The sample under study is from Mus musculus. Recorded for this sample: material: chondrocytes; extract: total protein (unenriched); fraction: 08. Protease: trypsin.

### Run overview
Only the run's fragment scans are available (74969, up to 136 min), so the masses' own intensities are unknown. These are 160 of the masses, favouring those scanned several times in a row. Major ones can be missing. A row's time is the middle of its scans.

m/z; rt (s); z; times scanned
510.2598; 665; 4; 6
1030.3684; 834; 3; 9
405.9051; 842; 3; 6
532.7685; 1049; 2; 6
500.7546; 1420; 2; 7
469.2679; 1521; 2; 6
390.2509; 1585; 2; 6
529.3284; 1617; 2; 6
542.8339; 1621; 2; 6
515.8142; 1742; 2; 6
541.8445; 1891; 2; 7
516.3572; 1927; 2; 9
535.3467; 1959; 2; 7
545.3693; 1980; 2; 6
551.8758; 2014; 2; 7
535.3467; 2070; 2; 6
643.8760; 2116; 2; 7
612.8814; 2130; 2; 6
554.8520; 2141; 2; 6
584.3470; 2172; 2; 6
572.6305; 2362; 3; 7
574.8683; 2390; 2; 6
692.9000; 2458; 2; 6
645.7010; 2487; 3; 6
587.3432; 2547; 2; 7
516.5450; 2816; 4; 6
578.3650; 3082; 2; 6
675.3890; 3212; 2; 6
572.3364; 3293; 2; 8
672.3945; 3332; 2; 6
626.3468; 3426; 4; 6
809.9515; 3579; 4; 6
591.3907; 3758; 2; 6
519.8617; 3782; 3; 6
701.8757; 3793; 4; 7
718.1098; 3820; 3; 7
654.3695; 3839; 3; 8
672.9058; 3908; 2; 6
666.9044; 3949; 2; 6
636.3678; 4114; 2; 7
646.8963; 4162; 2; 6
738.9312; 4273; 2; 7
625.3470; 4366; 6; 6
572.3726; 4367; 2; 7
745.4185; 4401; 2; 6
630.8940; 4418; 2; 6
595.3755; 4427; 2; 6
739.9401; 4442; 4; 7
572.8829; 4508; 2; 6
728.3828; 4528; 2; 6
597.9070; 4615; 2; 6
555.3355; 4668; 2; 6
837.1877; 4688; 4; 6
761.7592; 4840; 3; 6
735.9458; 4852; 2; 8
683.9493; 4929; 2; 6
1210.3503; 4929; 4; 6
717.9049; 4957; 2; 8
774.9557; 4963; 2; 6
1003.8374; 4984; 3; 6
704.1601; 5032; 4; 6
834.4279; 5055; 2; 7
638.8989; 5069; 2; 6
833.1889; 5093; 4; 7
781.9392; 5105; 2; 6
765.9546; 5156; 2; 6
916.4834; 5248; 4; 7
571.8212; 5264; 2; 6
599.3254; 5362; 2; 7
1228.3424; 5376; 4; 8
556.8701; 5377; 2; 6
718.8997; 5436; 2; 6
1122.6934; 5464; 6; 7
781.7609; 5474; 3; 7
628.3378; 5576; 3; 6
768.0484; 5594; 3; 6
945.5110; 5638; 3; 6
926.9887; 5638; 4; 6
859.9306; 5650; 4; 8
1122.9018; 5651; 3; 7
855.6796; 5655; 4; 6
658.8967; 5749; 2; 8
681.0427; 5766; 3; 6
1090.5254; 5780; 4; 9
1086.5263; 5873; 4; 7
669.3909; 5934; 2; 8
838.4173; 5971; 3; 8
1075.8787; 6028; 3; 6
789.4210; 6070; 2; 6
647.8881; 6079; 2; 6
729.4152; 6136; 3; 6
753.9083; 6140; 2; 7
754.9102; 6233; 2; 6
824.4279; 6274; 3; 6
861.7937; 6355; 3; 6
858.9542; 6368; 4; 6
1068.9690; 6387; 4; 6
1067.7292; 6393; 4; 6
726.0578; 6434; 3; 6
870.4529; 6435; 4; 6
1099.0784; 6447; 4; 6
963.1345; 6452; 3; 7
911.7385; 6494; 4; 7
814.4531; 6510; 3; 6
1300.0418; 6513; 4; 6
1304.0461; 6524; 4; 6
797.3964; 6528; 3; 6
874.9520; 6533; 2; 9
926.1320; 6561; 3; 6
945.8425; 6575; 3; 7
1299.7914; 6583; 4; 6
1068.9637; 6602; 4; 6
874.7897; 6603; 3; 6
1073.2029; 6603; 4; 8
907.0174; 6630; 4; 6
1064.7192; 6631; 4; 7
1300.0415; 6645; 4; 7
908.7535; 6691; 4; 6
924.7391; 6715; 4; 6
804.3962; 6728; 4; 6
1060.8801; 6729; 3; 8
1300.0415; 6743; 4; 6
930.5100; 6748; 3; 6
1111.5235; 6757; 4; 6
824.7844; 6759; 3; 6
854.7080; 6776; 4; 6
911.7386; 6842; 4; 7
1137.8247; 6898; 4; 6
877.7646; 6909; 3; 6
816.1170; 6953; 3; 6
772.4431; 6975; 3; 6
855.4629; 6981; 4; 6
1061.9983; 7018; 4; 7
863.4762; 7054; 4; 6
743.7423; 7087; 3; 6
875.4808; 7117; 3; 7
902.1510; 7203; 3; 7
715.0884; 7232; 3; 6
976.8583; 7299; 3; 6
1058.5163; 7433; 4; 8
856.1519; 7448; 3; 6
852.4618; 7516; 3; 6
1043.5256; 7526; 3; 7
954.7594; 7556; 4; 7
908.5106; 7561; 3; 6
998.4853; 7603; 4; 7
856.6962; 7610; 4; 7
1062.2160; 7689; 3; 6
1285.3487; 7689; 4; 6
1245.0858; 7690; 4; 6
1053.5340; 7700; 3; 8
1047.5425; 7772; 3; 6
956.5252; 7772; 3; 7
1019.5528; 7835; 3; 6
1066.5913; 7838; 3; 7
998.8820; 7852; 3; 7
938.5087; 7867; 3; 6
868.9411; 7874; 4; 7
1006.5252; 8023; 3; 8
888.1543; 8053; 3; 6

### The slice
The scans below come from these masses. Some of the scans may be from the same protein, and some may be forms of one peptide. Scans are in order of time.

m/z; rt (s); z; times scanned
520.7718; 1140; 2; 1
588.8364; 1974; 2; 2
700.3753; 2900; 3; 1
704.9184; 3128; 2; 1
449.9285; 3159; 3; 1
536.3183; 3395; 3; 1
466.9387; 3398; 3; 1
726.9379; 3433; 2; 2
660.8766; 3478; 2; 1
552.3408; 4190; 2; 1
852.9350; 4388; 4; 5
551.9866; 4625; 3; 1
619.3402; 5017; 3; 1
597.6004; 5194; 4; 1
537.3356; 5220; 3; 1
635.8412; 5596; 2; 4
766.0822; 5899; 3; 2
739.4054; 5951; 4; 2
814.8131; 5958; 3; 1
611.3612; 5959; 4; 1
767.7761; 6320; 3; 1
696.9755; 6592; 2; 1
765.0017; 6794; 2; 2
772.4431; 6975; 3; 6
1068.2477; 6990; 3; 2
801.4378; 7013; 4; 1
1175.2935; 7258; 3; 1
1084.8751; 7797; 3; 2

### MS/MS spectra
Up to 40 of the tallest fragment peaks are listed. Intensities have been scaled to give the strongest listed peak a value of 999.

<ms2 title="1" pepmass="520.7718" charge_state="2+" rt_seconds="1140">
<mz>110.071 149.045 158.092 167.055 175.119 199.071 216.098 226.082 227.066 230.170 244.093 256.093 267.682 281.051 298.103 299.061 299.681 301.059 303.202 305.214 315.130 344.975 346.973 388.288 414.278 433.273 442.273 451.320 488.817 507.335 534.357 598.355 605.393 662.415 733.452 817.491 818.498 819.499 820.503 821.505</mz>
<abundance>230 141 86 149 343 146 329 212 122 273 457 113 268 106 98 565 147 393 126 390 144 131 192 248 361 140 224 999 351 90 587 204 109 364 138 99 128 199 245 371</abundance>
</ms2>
Fragment ions: y1 +K(+304.21) (451.320), y2 +M(+15.99) (598.355), b2 +NE (244.093), b3 +A (315.130), y2-CH4SO (534.357), y3-CH4SO (605.393), y4-CH4SO (662.415), y5-CH4SO (733.452), b2-H2O (226.082), b2-NH3 (227.066), b3-NH3 (298.103), a2 (216.098), whole tag (305.214)
Possible sequences:
* NEAGAM(+15.99)K(+304.21), firm, 98%
From: Zinc finger CCCH-type antiviral protein 1 (Zc3hav1, Q3UPF5)

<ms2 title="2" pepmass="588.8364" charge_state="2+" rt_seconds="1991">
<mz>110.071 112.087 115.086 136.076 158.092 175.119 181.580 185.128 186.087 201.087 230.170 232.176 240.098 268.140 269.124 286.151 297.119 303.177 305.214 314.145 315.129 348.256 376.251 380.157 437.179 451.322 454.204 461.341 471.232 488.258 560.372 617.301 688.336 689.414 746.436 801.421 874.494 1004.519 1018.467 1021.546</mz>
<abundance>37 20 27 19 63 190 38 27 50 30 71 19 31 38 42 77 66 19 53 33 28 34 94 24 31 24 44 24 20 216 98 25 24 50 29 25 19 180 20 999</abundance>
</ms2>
Fragment ions: y1 +R (175.119), y2 +Q (303.177), y4 +GQ (488.258), y5 +E (617.301), y6 +A (688.336), y7 +L (801.421), b1 +(+304.21)-A (376.251), b3 +LA (560.372), b4 +E (689.414), b5 +G (746.436), b6 +Q (874.494), y1-NH3 (158.092), y2-NH3 (286.151), y4-NH3 (471.232), a1 (348.256), a2 (461.341), internal-EGQ-H2O (297.119), internal-GQQ (314.145), internal-EGQ (315.129), immonium R-NH3 (112.087), whole tag (305.214)
Possible sequences:
* (+304.21)-ALAEGQQR, firm, 99%
From: Enhancer of mRNA-decapping protein 4 (Edc4, Q3UJB9)

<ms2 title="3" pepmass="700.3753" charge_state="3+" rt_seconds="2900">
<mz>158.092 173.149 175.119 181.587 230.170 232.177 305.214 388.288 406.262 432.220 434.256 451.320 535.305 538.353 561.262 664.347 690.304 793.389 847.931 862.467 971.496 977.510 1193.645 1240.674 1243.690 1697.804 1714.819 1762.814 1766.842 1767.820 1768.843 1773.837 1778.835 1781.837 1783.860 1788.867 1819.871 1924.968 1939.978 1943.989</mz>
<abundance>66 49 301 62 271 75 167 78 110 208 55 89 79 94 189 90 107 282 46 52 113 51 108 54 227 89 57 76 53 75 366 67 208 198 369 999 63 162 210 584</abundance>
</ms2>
Fragment ions: y1 +R (175.119), y3 +QE (432.220), y4 +E (561.262), y5 +E (690.304), y7 +AK(+304.21) (1193.645), b1 +(+304.21)-T (406.262), b2 +E (535.305), b3 +E (664.347), b4 +E (793.389), b6 +LA (977.510), y1-NH3 (158.092), whole tag (305.214)
Possible sequences:
* (+304.21)-TEEELAK(+304.21)EEQER, firm, 99%
From: Nucleolar protein 14 (Nop14, Q8R3N1)

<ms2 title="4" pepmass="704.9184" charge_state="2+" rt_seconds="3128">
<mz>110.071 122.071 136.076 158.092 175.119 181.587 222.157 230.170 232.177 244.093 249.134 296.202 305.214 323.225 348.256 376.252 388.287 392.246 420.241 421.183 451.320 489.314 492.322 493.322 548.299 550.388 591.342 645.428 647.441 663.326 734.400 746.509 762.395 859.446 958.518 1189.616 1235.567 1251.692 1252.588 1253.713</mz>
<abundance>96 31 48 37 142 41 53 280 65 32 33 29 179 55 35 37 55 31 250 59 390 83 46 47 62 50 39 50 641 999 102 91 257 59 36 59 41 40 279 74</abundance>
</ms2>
Fragment ions: y1 +K(+304.21) (451.320), y2 +V (550.388), y3 +P (647.441), y4 +V (746.509), b1 +(+304.21)-D (420.241), b2 +Q (548.299), b3 +D (663.326), b4 +V (762.395), b5 +P (859.446), b6 +V (958.518), a1 (392.246), a4 (734.400), internal-QD (244.093), whole tag (305.214)
Possible sequences:
* (+304.21)-DQDVPVK(+304.21), firm, 99%
From: FAT atypical cadherin 1 (Fat1, A0A1L1SQU7)

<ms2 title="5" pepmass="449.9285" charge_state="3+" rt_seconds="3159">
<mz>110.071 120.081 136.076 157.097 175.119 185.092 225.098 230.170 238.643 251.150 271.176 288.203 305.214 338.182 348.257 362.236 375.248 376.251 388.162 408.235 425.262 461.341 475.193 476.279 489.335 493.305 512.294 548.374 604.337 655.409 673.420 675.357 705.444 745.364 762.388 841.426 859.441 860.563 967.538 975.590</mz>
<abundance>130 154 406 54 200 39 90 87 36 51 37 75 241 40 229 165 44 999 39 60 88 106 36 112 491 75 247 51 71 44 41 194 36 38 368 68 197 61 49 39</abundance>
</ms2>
Fragment ions: y1 +R (175.119), y2 +L (288.203), y3 +H (425.262), y4 +S (512.294), y5 +Y (675.357), y5^2 (338.182), y6 +S (762.388), y7 +P (859.441), b1 +(+304.21)-A (376.251), b2 +I (489.335), b4 +PS (673.420), y2-NH3 (271.176), y3-NH3 (408.235), y6-NH3 (745.364), y7-H2O (841.426), b4-H2O (655.409), a1 (348.257), a2 (461.341), internal-PS-CO (157.097), internal-PS (185.092), internal-SH (225.098), internal-HL (251.150), internal-YSH (388.162), internal-SYSH (475.193), immonium H (110.071), immonium Y (136.076), whole tag (305.214)
Possible sequences:
* (+304.21)-AIPSYSHLR, firm, 99%
From: FAT atypical cadherin 1 (Fat1, A0A1L1SQU7)

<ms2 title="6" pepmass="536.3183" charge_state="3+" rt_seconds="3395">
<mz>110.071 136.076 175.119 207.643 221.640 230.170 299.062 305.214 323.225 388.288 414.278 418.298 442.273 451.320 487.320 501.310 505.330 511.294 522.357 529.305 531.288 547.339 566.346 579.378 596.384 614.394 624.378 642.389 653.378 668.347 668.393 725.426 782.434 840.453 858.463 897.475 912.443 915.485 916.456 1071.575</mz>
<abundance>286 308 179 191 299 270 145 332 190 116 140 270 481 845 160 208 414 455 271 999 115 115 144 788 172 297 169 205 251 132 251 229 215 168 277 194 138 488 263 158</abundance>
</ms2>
Fragment ions: y1 +K(+304.21) (451.320), y2 +A (522.357), y3 +G (579.378), b1 +(+304.21)-H (442.273), b1^2 (221.640), b2 +S (529.305), b3 +L (642.389), b5 +TD (858.463), b6 +G (915.485), y2-NH3 (505.330), b2-H2O (511.294), b3-H2O (624.378), b4-H2O (725.426), b5-H2O (840.453), b6-H2O (897.475), a1 (414.278), a2 (501.310), a3 (614.394), immonium H (110.071), whole tag (305.214)
Possible sequences:
* (+304.21)-HSLTDGLGAK(+304.21), firm, 99%
From: FAT atypical cadherin 1 (Fat1, A0A1L1SQU7)

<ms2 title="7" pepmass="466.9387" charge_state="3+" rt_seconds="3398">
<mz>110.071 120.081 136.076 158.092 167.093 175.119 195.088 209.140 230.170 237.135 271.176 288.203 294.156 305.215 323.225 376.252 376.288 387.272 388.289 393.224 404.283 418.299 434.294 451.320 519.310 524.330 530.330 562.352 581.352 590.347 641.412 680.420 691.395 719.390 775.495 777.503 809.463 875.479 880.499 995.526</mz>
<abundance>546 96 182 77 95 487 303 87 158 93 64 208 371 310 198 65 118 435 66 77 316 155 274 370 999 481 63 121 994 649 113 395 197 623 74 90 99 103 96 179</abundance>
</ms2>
Fragment ions: y1 +R (175.119), y2 +I (288.203), y3 +V (387.272), y4 +H (524.330), y5 +G (581.352), y6 +V (680.420), y7 +E (809.463), y8 +A (880.499), y9 +D (995.526), b1 +(+304.21)-V (404.283), b2 +D (519.310), b3 +A (590.347), b4 +E (719.390), b6 +VG (875.479), y1-NH3 (158.092), y2-NH3 (271.176), a1 (376.288), a3 (562.352), a4 (691.395), internal-GH-CO (167.093), internal-GH (195.088), internal-HV-CO (209.140), internal-HV (237.135), internal-VGH (294.156), internal-VGHV (393.224), immonium H (110.071), whole tag (305.215)
Possible sequences:
* (+304.21)-VDAEVGHVIR, firm, 99%
From: FAT atypical cadherin 1 (Fat1, A0A1L1SQU7)

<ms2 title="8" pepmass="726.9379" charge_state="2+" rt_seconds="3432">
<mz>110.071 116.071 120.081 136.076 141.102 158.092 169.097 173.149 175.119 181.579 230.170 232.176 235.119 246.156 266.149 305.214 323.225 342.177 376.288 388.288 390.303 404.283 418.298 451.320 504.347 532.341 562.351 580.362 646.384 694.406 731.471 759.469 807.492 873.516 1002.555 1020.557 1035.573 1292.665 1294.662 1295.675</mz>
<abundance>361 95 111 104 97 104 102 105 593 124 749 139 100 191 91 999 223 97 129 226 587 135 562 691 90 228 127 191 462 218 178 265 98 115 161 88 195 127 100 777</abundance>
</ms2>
Fragment ions: y1 +K(+304.21) (451.320), y2 +E (580.362), y3 +N (694.406), y4 +L (807.492), y6 +NN (1035.573), b1 +(+304.21)-I (418.298), b2 +N (532.341), b3 +N (646.384), b4 +L (759.469), b5 +N (873.516), b6 +E (1002.555), y2-H2O (562.351), a1 (390.303), a2 (504.347), a4 (731.471), internal-NNL (342.177), whole tag (305.214)
Possible sequences:
* (+304.21)-INNLNEK(+304.21), good, 90%
* (+304.21)-LNNLNEK(+304.21), speculative, 5%
These differ only by I and L, which have the same mass.
From: U1 small nuclear ribonucleoprotein A (Snrpa, Q62189)

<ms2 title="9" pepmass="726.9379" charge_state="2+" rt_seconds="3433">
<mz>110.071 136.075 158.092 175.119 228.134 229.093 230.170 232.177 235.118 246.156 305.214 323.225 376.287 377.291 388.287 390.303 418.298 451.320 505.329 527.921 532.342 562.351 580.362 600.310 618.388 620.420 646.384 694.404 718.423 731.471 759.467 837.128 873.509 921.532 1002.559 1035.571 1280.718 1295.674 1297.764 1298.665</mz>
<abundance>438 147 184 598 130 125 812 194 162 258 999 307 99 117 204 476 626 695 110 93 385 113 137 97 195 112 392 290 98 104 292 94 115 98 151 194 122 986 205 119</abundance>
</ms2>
The same precursor as scan 8 and at about the same time. Shared peaks include that scan's b3, b4, b5, b6, y1, y2, y3 and y6.
Fragment ions: y1 +K(+304.21) (451.320), y2 +E (580.362), y3 +N (694.404), y5 +NL (921.532), y6 +N (1035.571), b1 +(+304.21)-I (418.298), b2 +N (532.342), b3 +N (646.384), b4 +L (759.467), b5 +N (873.509), b6 +E (1002.559), y2-H2O (562.351), a1 (390.303), a3 (618.388), a4 (731.471), parent-NH3^2 (718.423), whole tag (305.214)
Possible sequences:
* (+304.21)-INNLNEK(+304.21), good, 90%
* (+304.21)-LNNLNEK(+304.21), speculative, 5%
These differ only by I and L, which have the same mass.
From: U1 small nuclear ribonucleoprotein A (Snrpa, Q62189)

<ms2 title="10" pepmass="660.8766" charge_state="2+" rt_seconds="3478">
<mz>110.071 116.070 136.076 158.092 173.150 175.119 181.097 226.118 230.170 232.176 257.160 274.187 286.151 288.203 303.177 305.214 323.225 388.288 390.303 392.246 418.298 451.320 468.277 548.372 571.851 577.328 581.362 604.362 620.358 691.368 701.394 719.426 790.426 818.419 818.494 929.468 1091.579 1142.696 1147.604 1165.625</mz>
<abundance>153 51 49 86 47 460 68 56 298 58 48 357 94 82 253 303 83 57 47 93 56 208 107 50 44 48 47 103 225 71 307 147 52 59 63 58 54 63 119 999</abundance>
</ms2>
Fragment ions: y1 +R (175.119), y2 +Q (303.177), y6 (701.394), b1 +(+304.21)-S (392.246), b3 +LD (620.358), b4 +V (719.426), b5 +V (818.494), y1-NH3 (158.092), y2-NH3 (286.151), whole tag (305.214)
Possible sequences:
* (+304.21)-SLDVVAEQR, firm, 99%
From: Transmembrane protein 185B (Tmem185b, Q8R3R5)

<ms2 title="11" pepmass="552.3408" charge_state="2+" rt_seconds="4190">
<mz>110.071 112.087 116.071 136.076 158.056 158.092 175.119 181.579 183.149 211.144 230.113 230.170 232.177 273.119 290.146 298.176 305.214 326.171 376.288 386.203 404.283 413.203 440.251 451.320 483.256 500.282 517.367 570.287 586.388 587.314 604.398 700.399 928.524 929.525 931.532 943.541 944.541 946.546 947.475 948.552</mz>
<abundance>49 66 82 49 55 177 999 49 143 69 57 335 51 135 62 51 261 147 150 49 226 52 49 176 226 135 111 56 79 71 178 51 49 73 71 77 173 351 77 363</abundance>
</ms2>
Fragment ions: y1 +R (175.119), y2 +D (290.146), y4 +PL (500.282), y5 +S (587.314), y6 +L (700.399), b1 +(+304.21)-V (404.283), b2 +L (517.367), b3 +S (604.398), y1-NH3 (158.092), y2-NH3 (273.119), y3-NH3 (386.203), y4-NH3 (483.256), y5-NH3 (570.287), b3-H2O (586.388), a1 (376.288), internal-PL-CO (183.149), internal-PL (211.144), internal-LSP (298.176), internal-PLD (326.171), internal-SPLD (413.203), immonium R-NH3 (112.087), whole tag (305.214)
Possible sequences:
* (+304.21)-VLSPLDR, firm, 99%
From: FAT atypical cadherin 1 (Fat1, A0A1L1SQU7)

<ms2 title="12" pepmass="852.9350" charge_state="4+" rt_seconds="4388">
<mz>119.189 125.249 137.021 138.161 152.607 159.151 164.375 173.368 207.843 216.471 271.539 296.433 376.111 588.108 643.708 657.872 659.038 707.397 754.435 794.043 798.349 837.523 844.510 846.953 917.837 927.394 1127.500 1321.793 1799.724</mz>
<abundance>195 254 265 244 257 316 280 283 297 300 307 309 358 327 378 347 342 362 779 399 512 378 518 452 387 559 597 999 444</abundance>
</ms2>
Fragment ions: y7 (798.349), y8 +E (927.394), y10 +SI (1127.500), b7 (1321.793), b9^2 +EG (754.435)
Possible sequences:
* (+304.21)-VIAADK(+304.21)DEGPNAELSYSIEEGNEHGR, tentative, 60%
* another sequence or form, tentative, 40%
From: FAT atypical cadherin 1 (Fat1, A0A1L1SQU7), if the peptide is right

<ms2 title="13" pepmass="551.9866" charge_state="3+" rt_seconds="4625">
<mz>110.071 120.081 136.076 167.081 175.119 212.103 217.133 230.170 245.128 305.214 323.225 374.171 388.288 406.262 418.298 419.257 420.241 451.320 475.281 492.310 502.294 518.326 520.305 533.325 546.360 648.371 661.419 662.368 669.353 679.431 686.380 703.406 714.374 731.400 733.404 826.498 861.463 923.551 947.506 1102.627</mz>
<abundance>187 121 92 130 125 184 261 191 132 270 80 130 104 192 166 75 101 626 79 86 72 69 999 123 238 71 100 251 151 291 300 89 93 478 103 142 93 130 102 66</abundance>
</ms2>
Fragment ions: y1 +K(+304.21) (451.320), y3 +EV (679.431), y4 +F (826.498), y5 +P (923.551), b1 +(+304.21)-T (406.262), b2 +N (520.305), b4 +PN (731.400), y3-H2O (661.419), b2-H2O (502.294), b4-NH3 (714.374), a2 (492.310), a4 (703.406), internal-NP (212.103), internal-PF-CO (217.133), internal-PF (245.128), internal-PFE (374.171), immonium F (120.081), whole tag (305.214)
Possible sequences:
* (+304.21)-TNPNPFEVK(+304.21), firm, 99%
From: Nucleolar protein 14 (Nop14, Q8R3N1)

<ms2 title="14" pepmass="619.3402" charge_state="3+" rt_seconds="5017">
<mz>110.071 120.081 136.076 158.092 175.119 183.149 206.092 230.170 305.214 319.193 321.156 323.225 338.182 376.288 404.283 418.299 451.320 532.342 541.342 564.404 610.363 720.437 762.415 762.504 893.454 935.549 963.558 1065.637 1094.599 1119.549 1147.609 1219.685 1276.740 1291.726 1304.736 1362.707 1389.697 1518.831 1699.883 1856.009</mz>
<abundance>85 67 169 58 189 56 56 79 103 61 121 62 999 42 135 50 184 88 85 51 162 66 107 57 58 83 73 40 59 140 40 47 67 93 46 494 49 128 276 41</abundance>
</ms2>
Fragment ions: y1 +R (175.119), y2 +Y (338.182), y6 (762.415), y7 +M (893.454), y9 +PE (1119.549), b5 (963.558), b6 +M (1094.599), b8 +PI (1304.736), b10 +VD (1518.831), y1-NH3 (158.092), y2-NH3 (321.156), b3-NH3 (720.437), a8 (1276.740), parent (1856.009), immonium Y (136.076), whole tag (305.214)
Possible sequences:
* (+304.21)-YIRPEMPIVDYR, firm, 99%
From: Apoptosis-enhancing nuclease (Aen, Q9CZI9)

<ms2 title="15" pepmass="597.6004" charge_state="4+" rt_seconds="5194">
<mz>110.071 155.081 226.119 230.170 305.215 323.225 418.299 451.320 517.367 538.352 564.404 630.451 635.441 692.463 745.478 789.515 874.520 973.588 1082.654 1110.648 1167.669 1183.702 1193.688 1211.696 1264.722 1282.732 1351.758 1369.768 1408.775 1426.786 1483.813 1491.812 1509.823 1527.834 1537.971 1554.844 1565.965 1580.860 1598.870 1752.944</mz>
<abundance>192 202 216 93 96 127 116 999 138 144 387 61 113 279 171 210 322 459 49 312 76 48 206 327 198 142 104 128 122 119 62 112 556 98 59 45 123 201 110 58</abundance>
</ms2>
Fragment ions: y1 +K(+304.21) (451.320), y2 +L (564.404), y3 +A (635.441), y4 +G (692.463), y5 +P (789.515), b1 +(+304.21)-L (418.299), b2 +V (517.367), b3 +L (630.451), b4 +D (745.478), b5 +E (874.520), b6 +V (973.588), b7 +H (1110.648), b8 +T (1211.696), b9 +A (1282.732), b10 +S (1369.768), b11 +G (1426.786), b12 +T (1527.834), b13 +A (1598.870), b15 +PG (1752.944), b8-H2O (1193.688), b9-H2O (1264.722), b10-H2O (1351.758), b11-H2O (1408.775), b12-H2O (1509.823), b13-H2O (1580.860), a7 (1082.654), a8 (1183.702), internal-PG (155.081), internal-APG (226.119), immonium H (110.071), whole tag (305.215)
Possible sequences:
* (+304.21)-LVLDEVHTASGTAPGALK(+304.21), firm, 99%
From: FAT atypical cadherin 1 (Fat1, A0A1L1SQU7)

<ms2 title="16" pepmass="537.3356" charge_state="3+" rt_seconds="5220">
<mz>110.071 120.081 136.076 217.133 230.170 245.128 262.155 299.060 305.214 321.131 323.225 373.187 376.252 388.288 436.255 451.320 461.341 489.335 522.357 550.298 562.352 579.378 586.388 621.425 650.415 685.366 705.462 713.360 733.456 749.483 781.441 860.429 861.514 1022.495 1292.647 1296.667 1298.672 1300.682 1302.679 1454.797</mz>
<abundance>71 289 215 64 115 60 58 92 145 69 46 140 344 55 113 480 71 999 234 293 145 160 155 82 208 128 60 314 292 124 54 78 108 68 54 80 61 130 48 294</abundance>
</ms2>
Fragment ions: y1 +K(+304.21) (451.320), y2 +Q (579.378), y3 +A (650.415), y4 +V (749.483), b1 +(+304.21)-A (376.252), b2 +I (489.335), b3 +P (586.388), b4 +F (733.456), b5 +Q (861.514), y2-NH3 (562.352), a2 (461.341), a4 (705.462), internal-PF-CO (217.133), internal-PF (245.128), internal-PFQ (373.187), immonium F (120.081), whole tag (305.214)
Possible sequences:
* (+304.21)-AIPFQVAQK(+304.21), firm, 99%
From: Apoptosis-enhancing nuclease (Aen, Q9CZI9)

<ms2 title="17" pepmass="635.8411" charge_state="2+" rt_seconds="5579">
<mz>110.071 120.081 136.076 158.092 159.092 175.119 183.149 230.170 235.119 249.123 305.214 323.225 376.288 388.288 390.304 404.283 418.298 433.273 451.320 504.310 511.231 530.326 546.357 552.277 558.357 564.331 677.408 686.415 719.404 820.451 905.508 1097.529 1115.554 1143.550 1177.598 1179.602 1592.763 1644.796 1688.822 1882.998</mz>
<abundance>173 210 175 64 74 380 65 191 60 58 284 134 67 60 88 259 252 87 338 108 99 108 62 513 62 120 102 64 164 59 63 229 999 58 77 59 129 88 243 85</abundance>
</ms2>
Fragment ions: y1 +R (175.119), y4 +TFE (552.277), b1 +(+304.21)-L (418.298), b3 +WD (719.404), b4 +T (820.451), y1-NH3 (158.092), a1 (390.304), immonium F (120.081), immonium W (159.092), whole tag (305.214)
Possible sequences:
* (+304.21)-LWDTFER, good, 95%
From: Zinc finger CCCH-type antiviral protein 1 (Zc3hav1, Q3UPF5)

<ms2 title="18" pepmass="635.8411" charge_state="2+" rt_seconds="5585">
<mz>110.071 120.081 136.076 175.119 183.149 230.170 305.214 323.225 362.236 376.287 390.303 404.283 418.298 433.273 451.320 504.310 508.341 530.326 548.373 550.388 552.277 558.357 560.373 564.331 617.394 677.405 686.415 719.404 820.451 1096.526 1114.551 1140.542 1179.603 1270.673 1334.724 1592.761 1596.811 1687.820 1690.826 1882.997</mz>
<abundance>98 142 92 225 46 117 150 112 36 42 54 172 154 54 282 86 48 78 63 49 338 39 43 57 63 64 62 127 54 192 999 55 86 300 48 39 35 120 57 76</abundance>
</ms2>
The same precursor as scan 17 and at about the same time. The peaks in common include scan 17's b1, b3, b4, y1 and y4.
Fragment ions: y1 +R (175.119), y4 +TFE (552.277), b1 +(+304.21)-L (418.298), b3 +WD (719.404), b4 +T (820.451), a1 (390.303), parent (1270.673), immonium F (120.081), whole tag (305.214)
Possible sequences:
* (+304.21)-LWDTFER, firm, 98%
From: Zinc finger CCCH-type antiviral protein 1 (Zc3hav1, Q3UPF5)

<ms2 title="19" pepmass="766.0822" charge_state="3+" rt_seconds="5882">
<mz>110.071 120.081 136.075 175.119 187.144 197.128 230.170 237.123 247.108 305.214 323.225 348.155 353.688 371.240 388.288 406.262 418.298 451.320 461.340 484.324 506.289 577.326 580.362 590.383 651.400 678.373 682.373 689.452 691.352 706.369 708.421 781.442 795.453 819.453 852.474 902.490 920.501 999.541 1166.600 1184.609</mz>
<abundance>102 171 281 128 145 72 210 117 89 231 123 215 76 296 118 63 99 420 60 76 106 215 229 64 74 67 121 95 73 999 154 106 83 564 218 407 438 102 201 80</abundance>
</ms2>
Fragment ions: y1 +K(+304.21) (451.320), y2 +E (580.362), y3 +A (651.400), y4 +G (708.421), y5 +S (795.453), y6 +G (852.474), y7 +F (999.541), b2 +(+304.21)-SN (506.289), b3 +A (577.326), b4 +E (706.369), b5 +I (819.453), b6 +T (920.501), b8 +YT (1184.609), b6-H2O (902.490), b8-H2O (1166.600), a4 (678.373), immonium F (120.081), immonium Y (136.075), whole tag (305.214)
Possible sequences:
* (+304.21)-SNAEITYTLFGSGAEK(+304.21), firm, 99%
From: FAT atypical cadherin 1 (Fat1, A0A1L1SQU7)

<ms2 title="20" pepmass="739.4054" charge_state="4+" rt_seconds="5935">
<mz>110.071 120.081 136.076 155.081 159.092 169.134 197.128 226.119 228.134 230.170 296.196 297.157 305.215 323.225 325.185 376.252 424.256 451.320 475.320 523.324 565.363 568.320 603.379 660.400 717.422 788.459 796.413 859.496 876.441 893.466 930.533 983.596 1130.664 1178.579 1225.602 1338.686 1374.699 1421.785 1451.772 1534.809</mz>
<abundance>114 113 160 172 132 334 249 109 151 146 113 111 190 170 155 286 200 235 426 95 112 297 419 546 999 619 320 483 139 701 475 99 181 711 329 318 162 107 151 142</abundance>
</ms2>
Fragment ions: y5 (568.320), y7 +PM (796.413), y8 +P (893.466), y11 +PGM (1178.579), y13 +PV (1374.699), b1 +(+304.21)-A (376.252), b2 +V (475.320), b3 +Q (603.379), b4 +G (660.400), b5 +G (717.422), b6 +A (788.459), b7 +A (859.496), b8 +A (930.533), y8-NH3 (876.441), internal-PG (155.081), internal-PV-CO (169.134), internal-PV (197.128), internal-QP (226.119), internal-VQ (228.134), internal-PVV (296.196), internal-PQA (297.157), internal-VQP (325.185), internal-VQPV (424.256), internal-PVVGAV (523.324), whole tag (305.215)
Possible sequences:
* (+304.21)-AVQGGAAAPVVGAVQPVPGMPPMPQAPR, good, 90%
From: U1 small nuclear ribonucleoprotein A (Snrpa, Q62189)

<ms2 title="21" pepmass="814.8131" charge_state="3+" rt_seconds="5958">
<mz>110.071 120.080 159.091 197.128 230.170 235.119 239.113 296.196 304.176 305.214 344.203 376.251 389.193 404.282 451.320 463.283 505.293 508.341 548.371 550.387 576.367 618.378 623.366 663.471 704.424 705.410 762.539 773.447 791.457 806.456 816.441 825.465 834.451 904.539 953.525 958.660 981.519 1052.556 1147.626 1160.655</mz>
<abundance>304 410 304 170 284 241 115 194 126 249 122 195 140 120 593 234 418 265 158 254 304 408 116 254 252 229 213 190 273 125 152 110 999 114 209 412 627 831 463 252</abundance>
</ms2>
Fragment ions: y1 +K(+304.21) (451.320), y2 +V (550.387), y3 +L (663.471), y4 +V (762.539), y6 +PV (958.660), b1 +(+304.21)-A (376.251), b2 +E (505.293), b3 +I (618.378), b4 +S (705.410), b5 +E (834.451), b6 +F (981.519), b7 +A (1052.556), b5-H2O (816.441), a5 (806.456), internal-PV (197.128), internal-PH (235.119), internal-HT (239.113), internal-PVV (296.196), immonium H (110.071), immonium F (120.080), whole tag (305.214)
Possible sequences:
* (+304.21)-AEISEFAPPHTPVVLVK(+304.21), firm, 99%
From: FAT atypical cadherin 1 (Fat1, A0A1L1SQU7)
Probable co-eluting peptide: (+304.21)-SALQSINEWASQTTDGK(+304.21), 3+, precursor 815.44. Ions: b2 (463.283), y2 (508.341), b3 (576.367), y3 (623.366), b4 (704.424), b5 (791.457), y5 (825.465), b6 (904.539), y6 (953.525), b8 (1147.626)

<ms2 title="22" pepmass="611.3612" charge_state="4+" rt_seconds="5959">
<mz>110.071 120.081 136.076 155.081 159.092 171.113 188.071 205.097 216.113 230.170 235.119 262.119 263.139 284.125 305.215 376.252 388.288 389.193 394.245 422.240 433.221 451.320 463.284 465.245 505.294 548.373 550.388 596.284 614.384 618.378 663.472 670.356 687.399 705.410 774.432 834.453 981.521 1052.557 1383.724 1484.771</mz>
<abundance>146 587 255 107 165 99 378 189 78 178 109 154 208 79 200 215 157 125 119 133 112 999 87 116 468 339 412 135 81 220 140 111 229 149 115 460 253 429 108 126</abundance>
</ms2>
The same neutral mass as scan 21, in a different charge state and at about the same time. The peaks in common include scan 21's b3, b4, b5, b6, b7, y1, y2 and y3.
Fragment ions: y1 +K(+304.21) (451.320), y2 +V (550.388), y3 +L (663.472), b1 +(+304.21)-A (376.252), b2 +E (505.294), b3 +I (618.378), b4 +S (705.410), b5 +E (834.453), b6 +F (981.521), b7 +A (1052.557), b10 +PPH (1383.724), b11 +T (1484.771), b4-H2O (687.399), internal-PH (235.119), internal-PPHT (433.221), immonium H (110.071), immonium F (120.081), whole tag (305.215)
Possible sequences:
* (+304.21)-AEISEFAPPHTPVVLVK(+304.21), firm, 99%
From: FAT atypical cadherin 1 (Fat1, A0A1L1SQU7)

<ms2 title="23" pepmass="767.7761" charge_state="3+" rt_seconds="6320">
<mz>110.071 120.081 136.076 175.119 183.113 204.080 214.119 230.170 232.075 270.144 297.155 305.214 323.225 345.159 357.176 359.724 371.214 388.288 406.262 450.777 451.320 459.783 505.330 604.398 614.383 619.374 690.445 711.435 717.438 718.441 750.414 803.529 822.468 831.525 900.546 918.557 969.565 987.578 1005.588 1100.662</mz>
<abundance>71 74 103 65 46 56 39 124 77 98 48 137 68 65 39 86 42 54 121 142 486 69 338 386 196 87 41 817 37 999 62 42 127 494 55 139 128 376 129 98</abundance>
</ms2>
Fragment ions: y1 +K(+304.21) (451.320), y2 +Y (614.383), y3 +P (711.435), b1 +(+304.21)-T (406.262), b2 +V (505.330), b3 +V (604.398), b4 +N (718.441), b5 +I (831.525), b6 +S (918.557), b7 +S (1005.588), y4-NH3 (822.468), b6-H2O (900.546), b7-H2O (987.578), b8-H2O (1100.662), a4 (690.445), a5 (803.529), internal-C(+57.02)A-CO (204.080), internal-VN (214.119), internal-C(+57.02)A (232.075), internal-LC(+57.02)A (345.159), immonium Y (136.076), whole tag (305.214)
Possible sequences:
* (+304.21)-TVVNISSLC(+57.02)ALQPYK(+304.21), firm, 99%
From: Sepiapterin reductase (Spr, Q64105)

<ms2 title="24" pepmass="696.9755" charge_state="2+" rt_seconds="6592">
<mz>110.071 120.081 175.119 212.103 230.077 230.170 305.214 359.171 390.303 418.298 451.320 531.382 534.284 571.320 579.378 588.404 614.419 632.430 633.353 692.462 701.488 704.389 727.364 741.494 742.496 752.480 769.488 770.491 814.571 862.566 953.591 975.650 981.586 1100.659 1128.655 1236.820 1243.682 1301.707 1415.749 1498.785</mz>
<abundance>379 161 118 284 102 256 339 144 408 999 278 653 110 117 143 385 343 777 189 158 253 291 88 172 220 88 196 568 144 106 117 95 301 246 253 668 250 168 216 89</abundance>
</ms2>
Fragment ions: y1 +K(+304.21) (451.320), y2 +Q (579.378), y3 +L (692.462), y5 +GL (862.566), y6 +L (975.650), b1 +(+304.21)-L (418.298), b2 +L (531.382), b3 +G (588.404), b4 +L (701.488), b5 +L (814.571), a1 (390.303), whole tag (305.214)
Possible sequences:
* (+304.21)-LLGLLQK(+304.21), good, 90%
* (+304.21)-LLGILQK(+304.21), speculative, 5%
These differ only by I and L, which have the same mass.
From: Sepiapterin reductase (Spr, Q64105)

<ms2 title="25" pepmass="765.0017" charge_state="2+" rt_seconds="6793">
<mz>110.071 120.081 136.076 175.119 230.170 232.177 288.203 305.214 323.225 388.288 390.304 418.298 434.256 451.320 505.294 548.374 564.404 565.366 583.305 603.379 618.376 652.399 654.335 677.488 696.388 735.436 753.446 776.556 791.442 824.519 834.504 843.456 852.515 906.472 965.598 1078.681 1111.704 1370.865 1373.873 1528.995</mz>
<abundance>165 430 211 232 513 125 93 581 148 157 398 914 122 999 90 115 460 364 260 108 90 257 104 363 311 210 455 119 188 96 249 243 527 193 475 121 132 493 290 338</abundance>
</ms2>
Fragment ions: y1 +K(+304.21) (451.320), y2 +L (564.404), y3 +L (677.488), y4 +V (776.556), y7 +FST (1111.704), b1 +(+304.21)-L (418.298), b2 +F (565.366), b3 +S (652.399), b4 +T (753.446), b5 +V (852.515), b6 +L (965.598), b7 +L (1078.681), b4-H2O (735.436), b5-H2O (834.504), a1 (390.304), a5 (824.519), parent (1528.995), immonium F (120.081), whole tag (305.214)
Possible sequences:
* (+304.21)-LFSTVLLK(+304.21), firm, 99%
From: FAT atypical cadherin 1 (Fat1, A0A1L1SQU7)

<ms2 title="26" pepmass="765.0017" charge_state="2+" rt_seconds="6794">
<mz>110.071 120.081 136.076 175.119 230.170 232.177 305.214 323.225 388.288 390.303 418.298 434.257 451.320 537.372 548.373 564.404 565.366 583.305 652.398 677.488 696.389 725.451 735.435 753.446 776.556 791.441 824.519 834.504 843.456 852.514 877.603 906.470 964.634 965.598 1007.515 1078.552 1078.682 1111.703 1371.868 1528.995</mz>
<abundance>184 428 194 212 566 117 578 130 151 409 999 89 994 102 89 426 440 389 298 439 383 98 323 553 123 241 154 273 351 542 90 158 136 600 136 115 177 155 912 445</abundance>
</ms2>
The same precursor as scan 25 and at about the same time. The peaks in common include scan 25's b5, b6, b7, y1, y2, y3, y4 and y7.
Fragment ions: y1 +K(+304.21) (451.320), y2 +L (564.404), y3 +L (677.488), y4 +V (776.556), y5 +T (877.603), y6 +S (964.634), y7 +F (1111.703), b1 +(+304.21)-L (418.298), b2 +F (565.366), b3 +S (652.398), b4 +T (753.446), b5 +V (852.514), b6 +L (965.598), b7 +L (1078.682), b4-H2O (735.435), b5-H2O (834.504), a1 (390.303), a2 (537.372), a4 (725.451), a5 (824.519), parent (1528.995), immonium F (120.081), whole tag (305.214)
Possible sequences:
* (+304.21)-LFSTVLLK(+304.21), firm, 99%
From: FAT atypical cadherin 1 (Fat1, A0A1L1SQU7)

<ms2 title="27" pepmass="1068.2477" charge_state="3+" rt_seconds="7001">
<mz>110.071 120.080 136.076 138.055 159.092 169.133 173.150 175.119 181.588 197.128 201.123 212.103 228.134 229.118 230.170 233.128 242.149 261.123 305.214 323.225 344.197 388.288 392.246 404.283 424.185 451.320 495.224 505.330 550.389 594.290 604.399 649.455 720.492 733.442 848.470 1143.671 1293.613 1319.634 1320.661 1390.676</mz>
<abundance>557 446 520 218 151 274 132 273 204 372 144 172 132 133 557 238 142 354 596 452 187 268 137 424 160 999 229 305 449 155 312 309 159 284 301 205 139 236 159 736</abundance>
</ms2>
Fragment ions: y1 +K(+304.21) (451.320), y2 +V (550.389), y3 +V (649.455), y4 +A (720.492), y7 +PYY (1143.671), b1 +(+304.21)-V (404.283), b2 +T (505.330), b3 +V (604.399), b4 +E (733.442), b5 +D (848.470), b9 (1319.634), b10 +A (1390.676), internal-PV-CO (169.133), internal-PV (197.128), internal-TV (201.123), internal-NL (228.134), internal-VE (229.118), internal-PY-CO (233.128), internal-PY (261.123), internal-PVF (344.197), internal-PYY (424.185), internal-PYYA (495.224), internal-PYYAV (594.290), immonium F (120.080), immonium Y (136.076), whole tag (305.214)
Possible sequences:
* (+304.21)-VTVEDQNDNAPVFVNLPYYAVVK(+304.21), firm, 99%
From: FAT atypical cadherin 1 (Fat1, A0A1L1SQU7)

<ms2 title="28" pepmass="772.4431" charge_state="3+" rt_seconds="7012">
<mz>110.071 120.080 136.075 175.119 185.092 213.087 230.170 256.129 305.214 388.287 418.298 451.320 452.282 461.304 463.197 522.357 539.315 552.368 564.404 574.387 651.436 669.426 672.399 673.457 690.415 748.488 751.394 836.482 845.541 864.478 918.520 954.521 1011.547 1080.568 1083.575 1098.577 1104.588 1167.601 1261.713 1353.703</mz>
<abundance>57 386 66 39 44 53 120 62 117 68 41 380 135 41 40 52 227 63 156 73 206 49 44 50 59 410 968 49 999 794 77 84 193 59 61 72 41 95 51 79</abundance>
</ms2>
Fragment ions: y1 +K(+304.21) (451.320), y2 +L (564.404), y3 +S (651.436), y4 +P (748.488), y5 +P (845.541), b1 +(+304.21)-F (452.282), b2 +S (539.315), b4 +PD (751.394), b5 +I (864.478), b6 +F (1011.547), b7 +S (1098.577), b7-H2O (1080.568), b8-H2O (1167.601), b10-H2O (1353.703), a5 (836.482), internal-SP (185.092), internal-PD (213.087), immonium F (120.080), whole tag (305.214)
Possible sequences:
* (+304.21)-FSPDIFSSVSVPPSLK(+304.21), firm, 99%
From: Enhancer of mRNA-decapping protein 4 (Edc4, Q3UJB9)

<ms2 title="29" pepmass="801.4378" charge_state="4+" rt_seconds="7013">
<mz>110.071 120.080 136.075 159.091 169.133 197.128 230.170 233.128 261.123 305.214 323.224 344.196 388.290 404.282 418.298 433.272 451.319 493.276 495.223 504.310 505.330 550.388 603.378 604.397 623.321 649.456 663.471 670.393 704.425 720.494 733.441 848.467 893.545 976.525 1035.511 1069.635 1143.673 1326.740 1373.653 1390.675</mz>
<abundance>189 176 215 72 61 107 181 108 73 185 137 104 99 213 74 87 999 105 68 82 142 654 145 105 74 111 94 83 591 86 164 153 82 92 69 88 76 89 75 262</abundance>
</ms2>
Same neutral mass as scan 27, at another charge and at about the same time. Shared peaks include scan 27's b4, b5, b10, y1, y2, y3, y4 and y7.
Fragment ions: y1 +K(+304.21) (451.319), y2 +V (550.388), y3 +V (649.456), y4 +A (720.494), y7 +PYY (1143.673), b1 +(+304.21)-V (404.282), b2 +T (505.330), b3 +V (604.397), b4 +E (733.441), b5 +D (848.467), b6 +Q (976.525), b10 (1390.675), b10-NH3 (1373.653), internal-PV-CO (169.133), internal-PV (197.128), internal-PY-CO (233.128), internal-PY (261.123), internal-PVF (344.196), internal-PYYA (495.223), internal-PVFVNL (670.393), immonium F (120.080), immonium Y (136.075), whole tag (305.214)
Possible sequences:
* (+304.21)-VTVEDQNDNAPVFVNLPYYAVVK(+304.21), firm, 99%
From: FAT atypical cadherin 1 (Fat1, A0A1L1SQU7)

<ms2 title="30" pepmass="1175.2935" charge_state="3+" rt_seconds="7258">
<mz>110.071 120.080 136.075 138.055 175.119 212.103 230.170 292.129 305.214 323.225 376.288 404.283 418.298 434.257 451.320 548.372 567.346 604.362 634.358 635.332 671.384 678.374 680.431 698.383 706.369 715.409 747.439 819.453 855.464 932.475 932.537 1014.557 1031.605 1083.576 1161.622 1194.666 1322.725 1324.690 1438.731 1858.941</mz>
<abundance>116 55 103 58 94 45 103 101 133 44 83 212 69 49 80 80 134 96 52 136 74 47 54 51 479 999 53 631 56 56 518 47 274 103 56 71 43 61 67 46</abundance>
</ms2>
Fragment ions: y1 +R (175.119), y7 (715.409), y10 +AID (1014.557), y11 +F (1161.622), y12 +Y (1324.690), y13 +N (1438.731), y17 (1858.941), b1 +(+304.21)-E (434.257), b3 +SN (635.332), b4 +A (706.369), b5 +L (819.453), b6 +L (932.537), b7 +V (1031.605), b8 +Y (1194.666), b9 +Q (1322.725), y7-NH3 (698.383), a4 (678.374), internal-YQ (292.129), immonium H (110.071), immonium F (120.080), immonium Y (136.075), whole tag (305.214)
Possible sequences:
* (+304.21)-ESNALLVYQIVEPSVHNYFAIDPTTGAIR picked at isotope +2, firm, 99%
From: FAT atypical cadherin 1 (Fat1, A0A1L1SQU7)

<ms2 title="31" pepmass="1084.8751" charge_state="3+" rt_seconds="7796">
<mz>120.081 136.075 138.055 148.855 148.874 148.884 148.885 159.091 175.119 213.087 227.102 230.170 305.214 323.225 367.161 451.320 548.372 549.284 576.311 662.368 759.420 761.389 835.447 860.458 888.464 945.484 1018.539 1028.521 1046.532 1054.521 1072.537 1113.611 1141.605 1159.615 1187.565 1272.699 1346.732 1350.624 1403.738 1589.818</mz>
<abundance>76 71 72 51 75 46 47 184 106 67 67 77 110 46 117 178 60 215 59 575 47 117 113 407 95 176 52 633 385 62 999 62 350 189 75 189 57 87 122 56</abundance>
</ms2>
Fragment ions: y1 +R (175.119), y5 (576.311), y7 +GQ (761.389), y8 +V (860.458), y10 +PD (1072.537), y11 +D (1187.565), y12 +Y (1350.624), b2 +(+304.21)-ED (549.284), b3 +L (662.368), b4 +P (759.420), b5 +E (888.464), b6 +G (945.484), b7 +T (1046.532), b8 +I (1159.615), b9 +I (1272.699), b10 +M (1403.738), b11 +W (1589.818), y10-H2O (1054.521), b7-H2O (1028.521), b8-H2O (1141.605), a7 (1018.539), internal-DP (213.087), internal-PE (227.102), immonium Y (136.075), immonium W (159.091), whole tag (305.214)
Possible sequences:
* (+304.21)-EDLPEGTIIMWLEAYDPDVGQSSQVR, firm, 99%
From: FAT atypical cadherin 1 (Fat1, A0A1L1SQU7)

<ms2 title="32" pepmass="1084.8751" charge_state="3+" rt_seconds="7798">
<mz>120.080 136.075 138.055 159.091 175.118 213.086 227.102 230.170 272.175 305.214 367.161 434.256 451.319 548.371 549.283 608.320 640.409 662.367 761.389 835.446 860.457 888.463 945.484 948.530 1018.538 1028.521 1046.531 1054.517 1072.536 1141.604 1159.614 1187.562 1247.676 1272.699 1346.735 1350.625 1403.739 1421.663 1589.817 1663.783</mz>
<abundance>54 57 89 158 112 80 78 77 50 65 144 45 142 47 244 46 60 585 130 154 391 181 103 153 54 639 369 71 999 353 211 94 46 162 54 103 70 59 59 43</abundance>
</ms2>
Same precursor as scan 31 and at about the same time. The peaks in common include that scan's b10, b11, y1, y7, y8, y10, y11 and y12.
Fragment ions: y1 +R (175.118), y7 (761.389), y8 +V (860.457), y10 +PD (1072.536), y11 +D (1187.562), y12 +Y (1350.625), y13 +A (1421.663), y15 +LE (1663.783), b1 +(+304.21)-E (434.256), b2 +D (549.283), b3 +L (662.367), b5 +PE (888.463), b6 +G (945.484), b7 +T (1046.531), b8 +I (1159.614), b9 +I (1272.699), b10 +M (1403.739), b11 +W (1589.817), y10-H2O (1054.517), b7-H2O (1028.521), b8-H2O (1141.604), a7 (1018.538), internal-DP (213.086), internal-PE (227.102), immonium Y (136.075), immonium W (159.091), whole tag (305.214)
Possible sequences:
* (+304.21)-EDLPEGTIIMWLEAYDPDVGQSSQVR, firm, 99%
From: FAT atypical cadherin 1 (Fat1, A0A1L1SQU7)
Probable co-eluting peptide: (+304.21)-TDSINILADVLPEEMPTTVLQSMK(+304.21), 3+, precursor 1085.26. Ions: y1 (451.319), b3 (608.320), b5 (835.446), b6 (948.530), b9 (1247.676)

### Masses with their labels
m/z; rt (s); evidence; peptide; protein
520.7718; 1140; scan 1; NEAGAM(+15.99)K(+304.21); Zc3hav1
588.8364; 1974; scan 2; (+304.21)-ALAEGQQR; Edc4
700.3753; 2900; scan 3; (+304.21)-TEEELAK(+304.21)EEQER; Nop14
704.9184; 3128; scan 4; (+304.21)-DQDVPVK(+304.21); Fat1
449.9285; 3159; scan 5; (+304.21)-AIPSYSHLR; Fat1
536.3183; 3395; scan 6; (+304.21)-HSLTDGLGAK(+304.21); Fat1
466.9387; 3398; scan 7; (+304.21)-VDAEVGHVIR; Fat1
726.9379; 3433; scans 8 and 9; (+304.21)-INNLNEK(+304.21); Snrpa
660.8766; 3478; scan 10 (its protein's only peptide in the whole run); (+304.21)-SLDVVAEQR; Tmem185b (rests on one peptide)
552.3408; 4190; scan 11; (+304.21)-VLSPLDR; Fat1
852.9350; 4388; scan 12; (+304.21)-VIAADK(+304.21)DEGPNAELSYSIEEGNEHGR (uncertain); Fat1, if the peptide is right
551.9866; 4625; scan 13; (+304.21)-TNPNPFEVK(+304.21); Nop14
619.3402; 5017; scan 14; (+304.21)-YIRPEMPIVDYR; Aen
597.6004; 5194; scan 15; (+304.21)-LVLDEVHTASGTAPGALK(+304.21); Fat1
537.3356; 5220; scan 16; (+304.21)-AIPFQVAQK(+304.21); Aen
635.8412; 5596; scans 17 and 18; (+304.21)-LWDTFER; Zc3hav1
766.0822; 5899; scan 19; (+304.21)-SNAEITYTLFGSGAEK(+304.21); Fat1
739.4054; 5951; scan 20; (+304.21)-AVQGGAAAPVVGAVQPVPGMPPMPQAPR; Snrpa
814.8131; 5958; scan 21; (+304.21)-AEISEFAPPHTPVVLVK(+304.21); Fat1
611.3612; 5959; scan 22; (+304.21)-AEISEFAPPHTPVVLVK(+304.21); Fat1
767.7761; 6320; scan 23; (+304.21)-TVVNISSLC(+57.02)ALQPYK(+304.21); Spr
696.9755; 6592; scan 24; (+304.21)-LLGLLQK(+304.21); Spr
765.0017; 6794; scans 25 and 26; (+304.21)-LFSTVLLK(+304.21); Fat1
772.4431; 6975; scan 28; (+304.21)-FSPDIFSSVSVPPSLK(+304.21); Edc4
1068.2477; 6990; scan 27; (+304.21)-VTVEDQNDNAPVFVNLPYYAVVK(+304.21); Fat1
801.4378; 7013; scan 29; (+304.21)-VTVEDQNDNAPVFVNLPYYAVVK(+304.21); Fat1
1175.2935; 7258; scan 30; (+304.21)-ESNALLVYQIVEPSVHNYFAIDPTTGAIR picked at isotope +2; Fat1
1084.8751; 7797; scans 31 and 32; (+304.21)-EDLPEGTIIMWLEAYDPDVGQSSQVR; Fat1

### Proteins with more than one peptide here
- Scans 1, 17 and 18: 2 peptides of Zinc finger CCCH-type antiviral protein 1 (Zc3hav1, Q3UPF5). These scans cover residues 362-368 and 857-863 of its 946 residues.
- Scans 2 and 28: 2 peptides of Enhancer of mRNA-decapping protein 4 (Edc4, Q3UJB9). These scans cover residues 396-411 and 1013-1020 of its 1406 residues.
- Scans 3 and 13: 2 peptides of Nucleolar protein 14 (Nop14, Q8R3N1). These scans cover residues 27-35 and 272-283 of its 860 residues.
- Scans 4, 5, 6, 7, 11, 15, 19, 21, 22, 25, 26, 27, 29, 30, 31 and 32: 12 peptides of FAT atypical cadherin 1 (Fat1, A0A1L1SQU7). These scans cover residues 375-400, 629-638, 777-783, 908-915, 939-964, 1561-1567, 1827-1855, 2094-2126, 3079-3094 and 3950-3967 of its 4645 residues. Scan 12 may belong here too.
- Scans 8, 9 and 20: 2 peptides of U1 small nuclear ribonucleoprotein A (Snrpa, Q62189). These scans cover residues 20-26 and 130-157 of its 287 residues.
- Scans 14 and 16: 2 peptides of Apoptosis-enhancing nuclease (Aen, Q9CZI9). These scans cover residues 145-156 and 170-178 of its 336 residues.
- Scans 23 and 24: 2 peptides of Sepiapterin reductase (Spr, Q64105). These scans cover residues 152-166 and 242-248 of its 261 residues.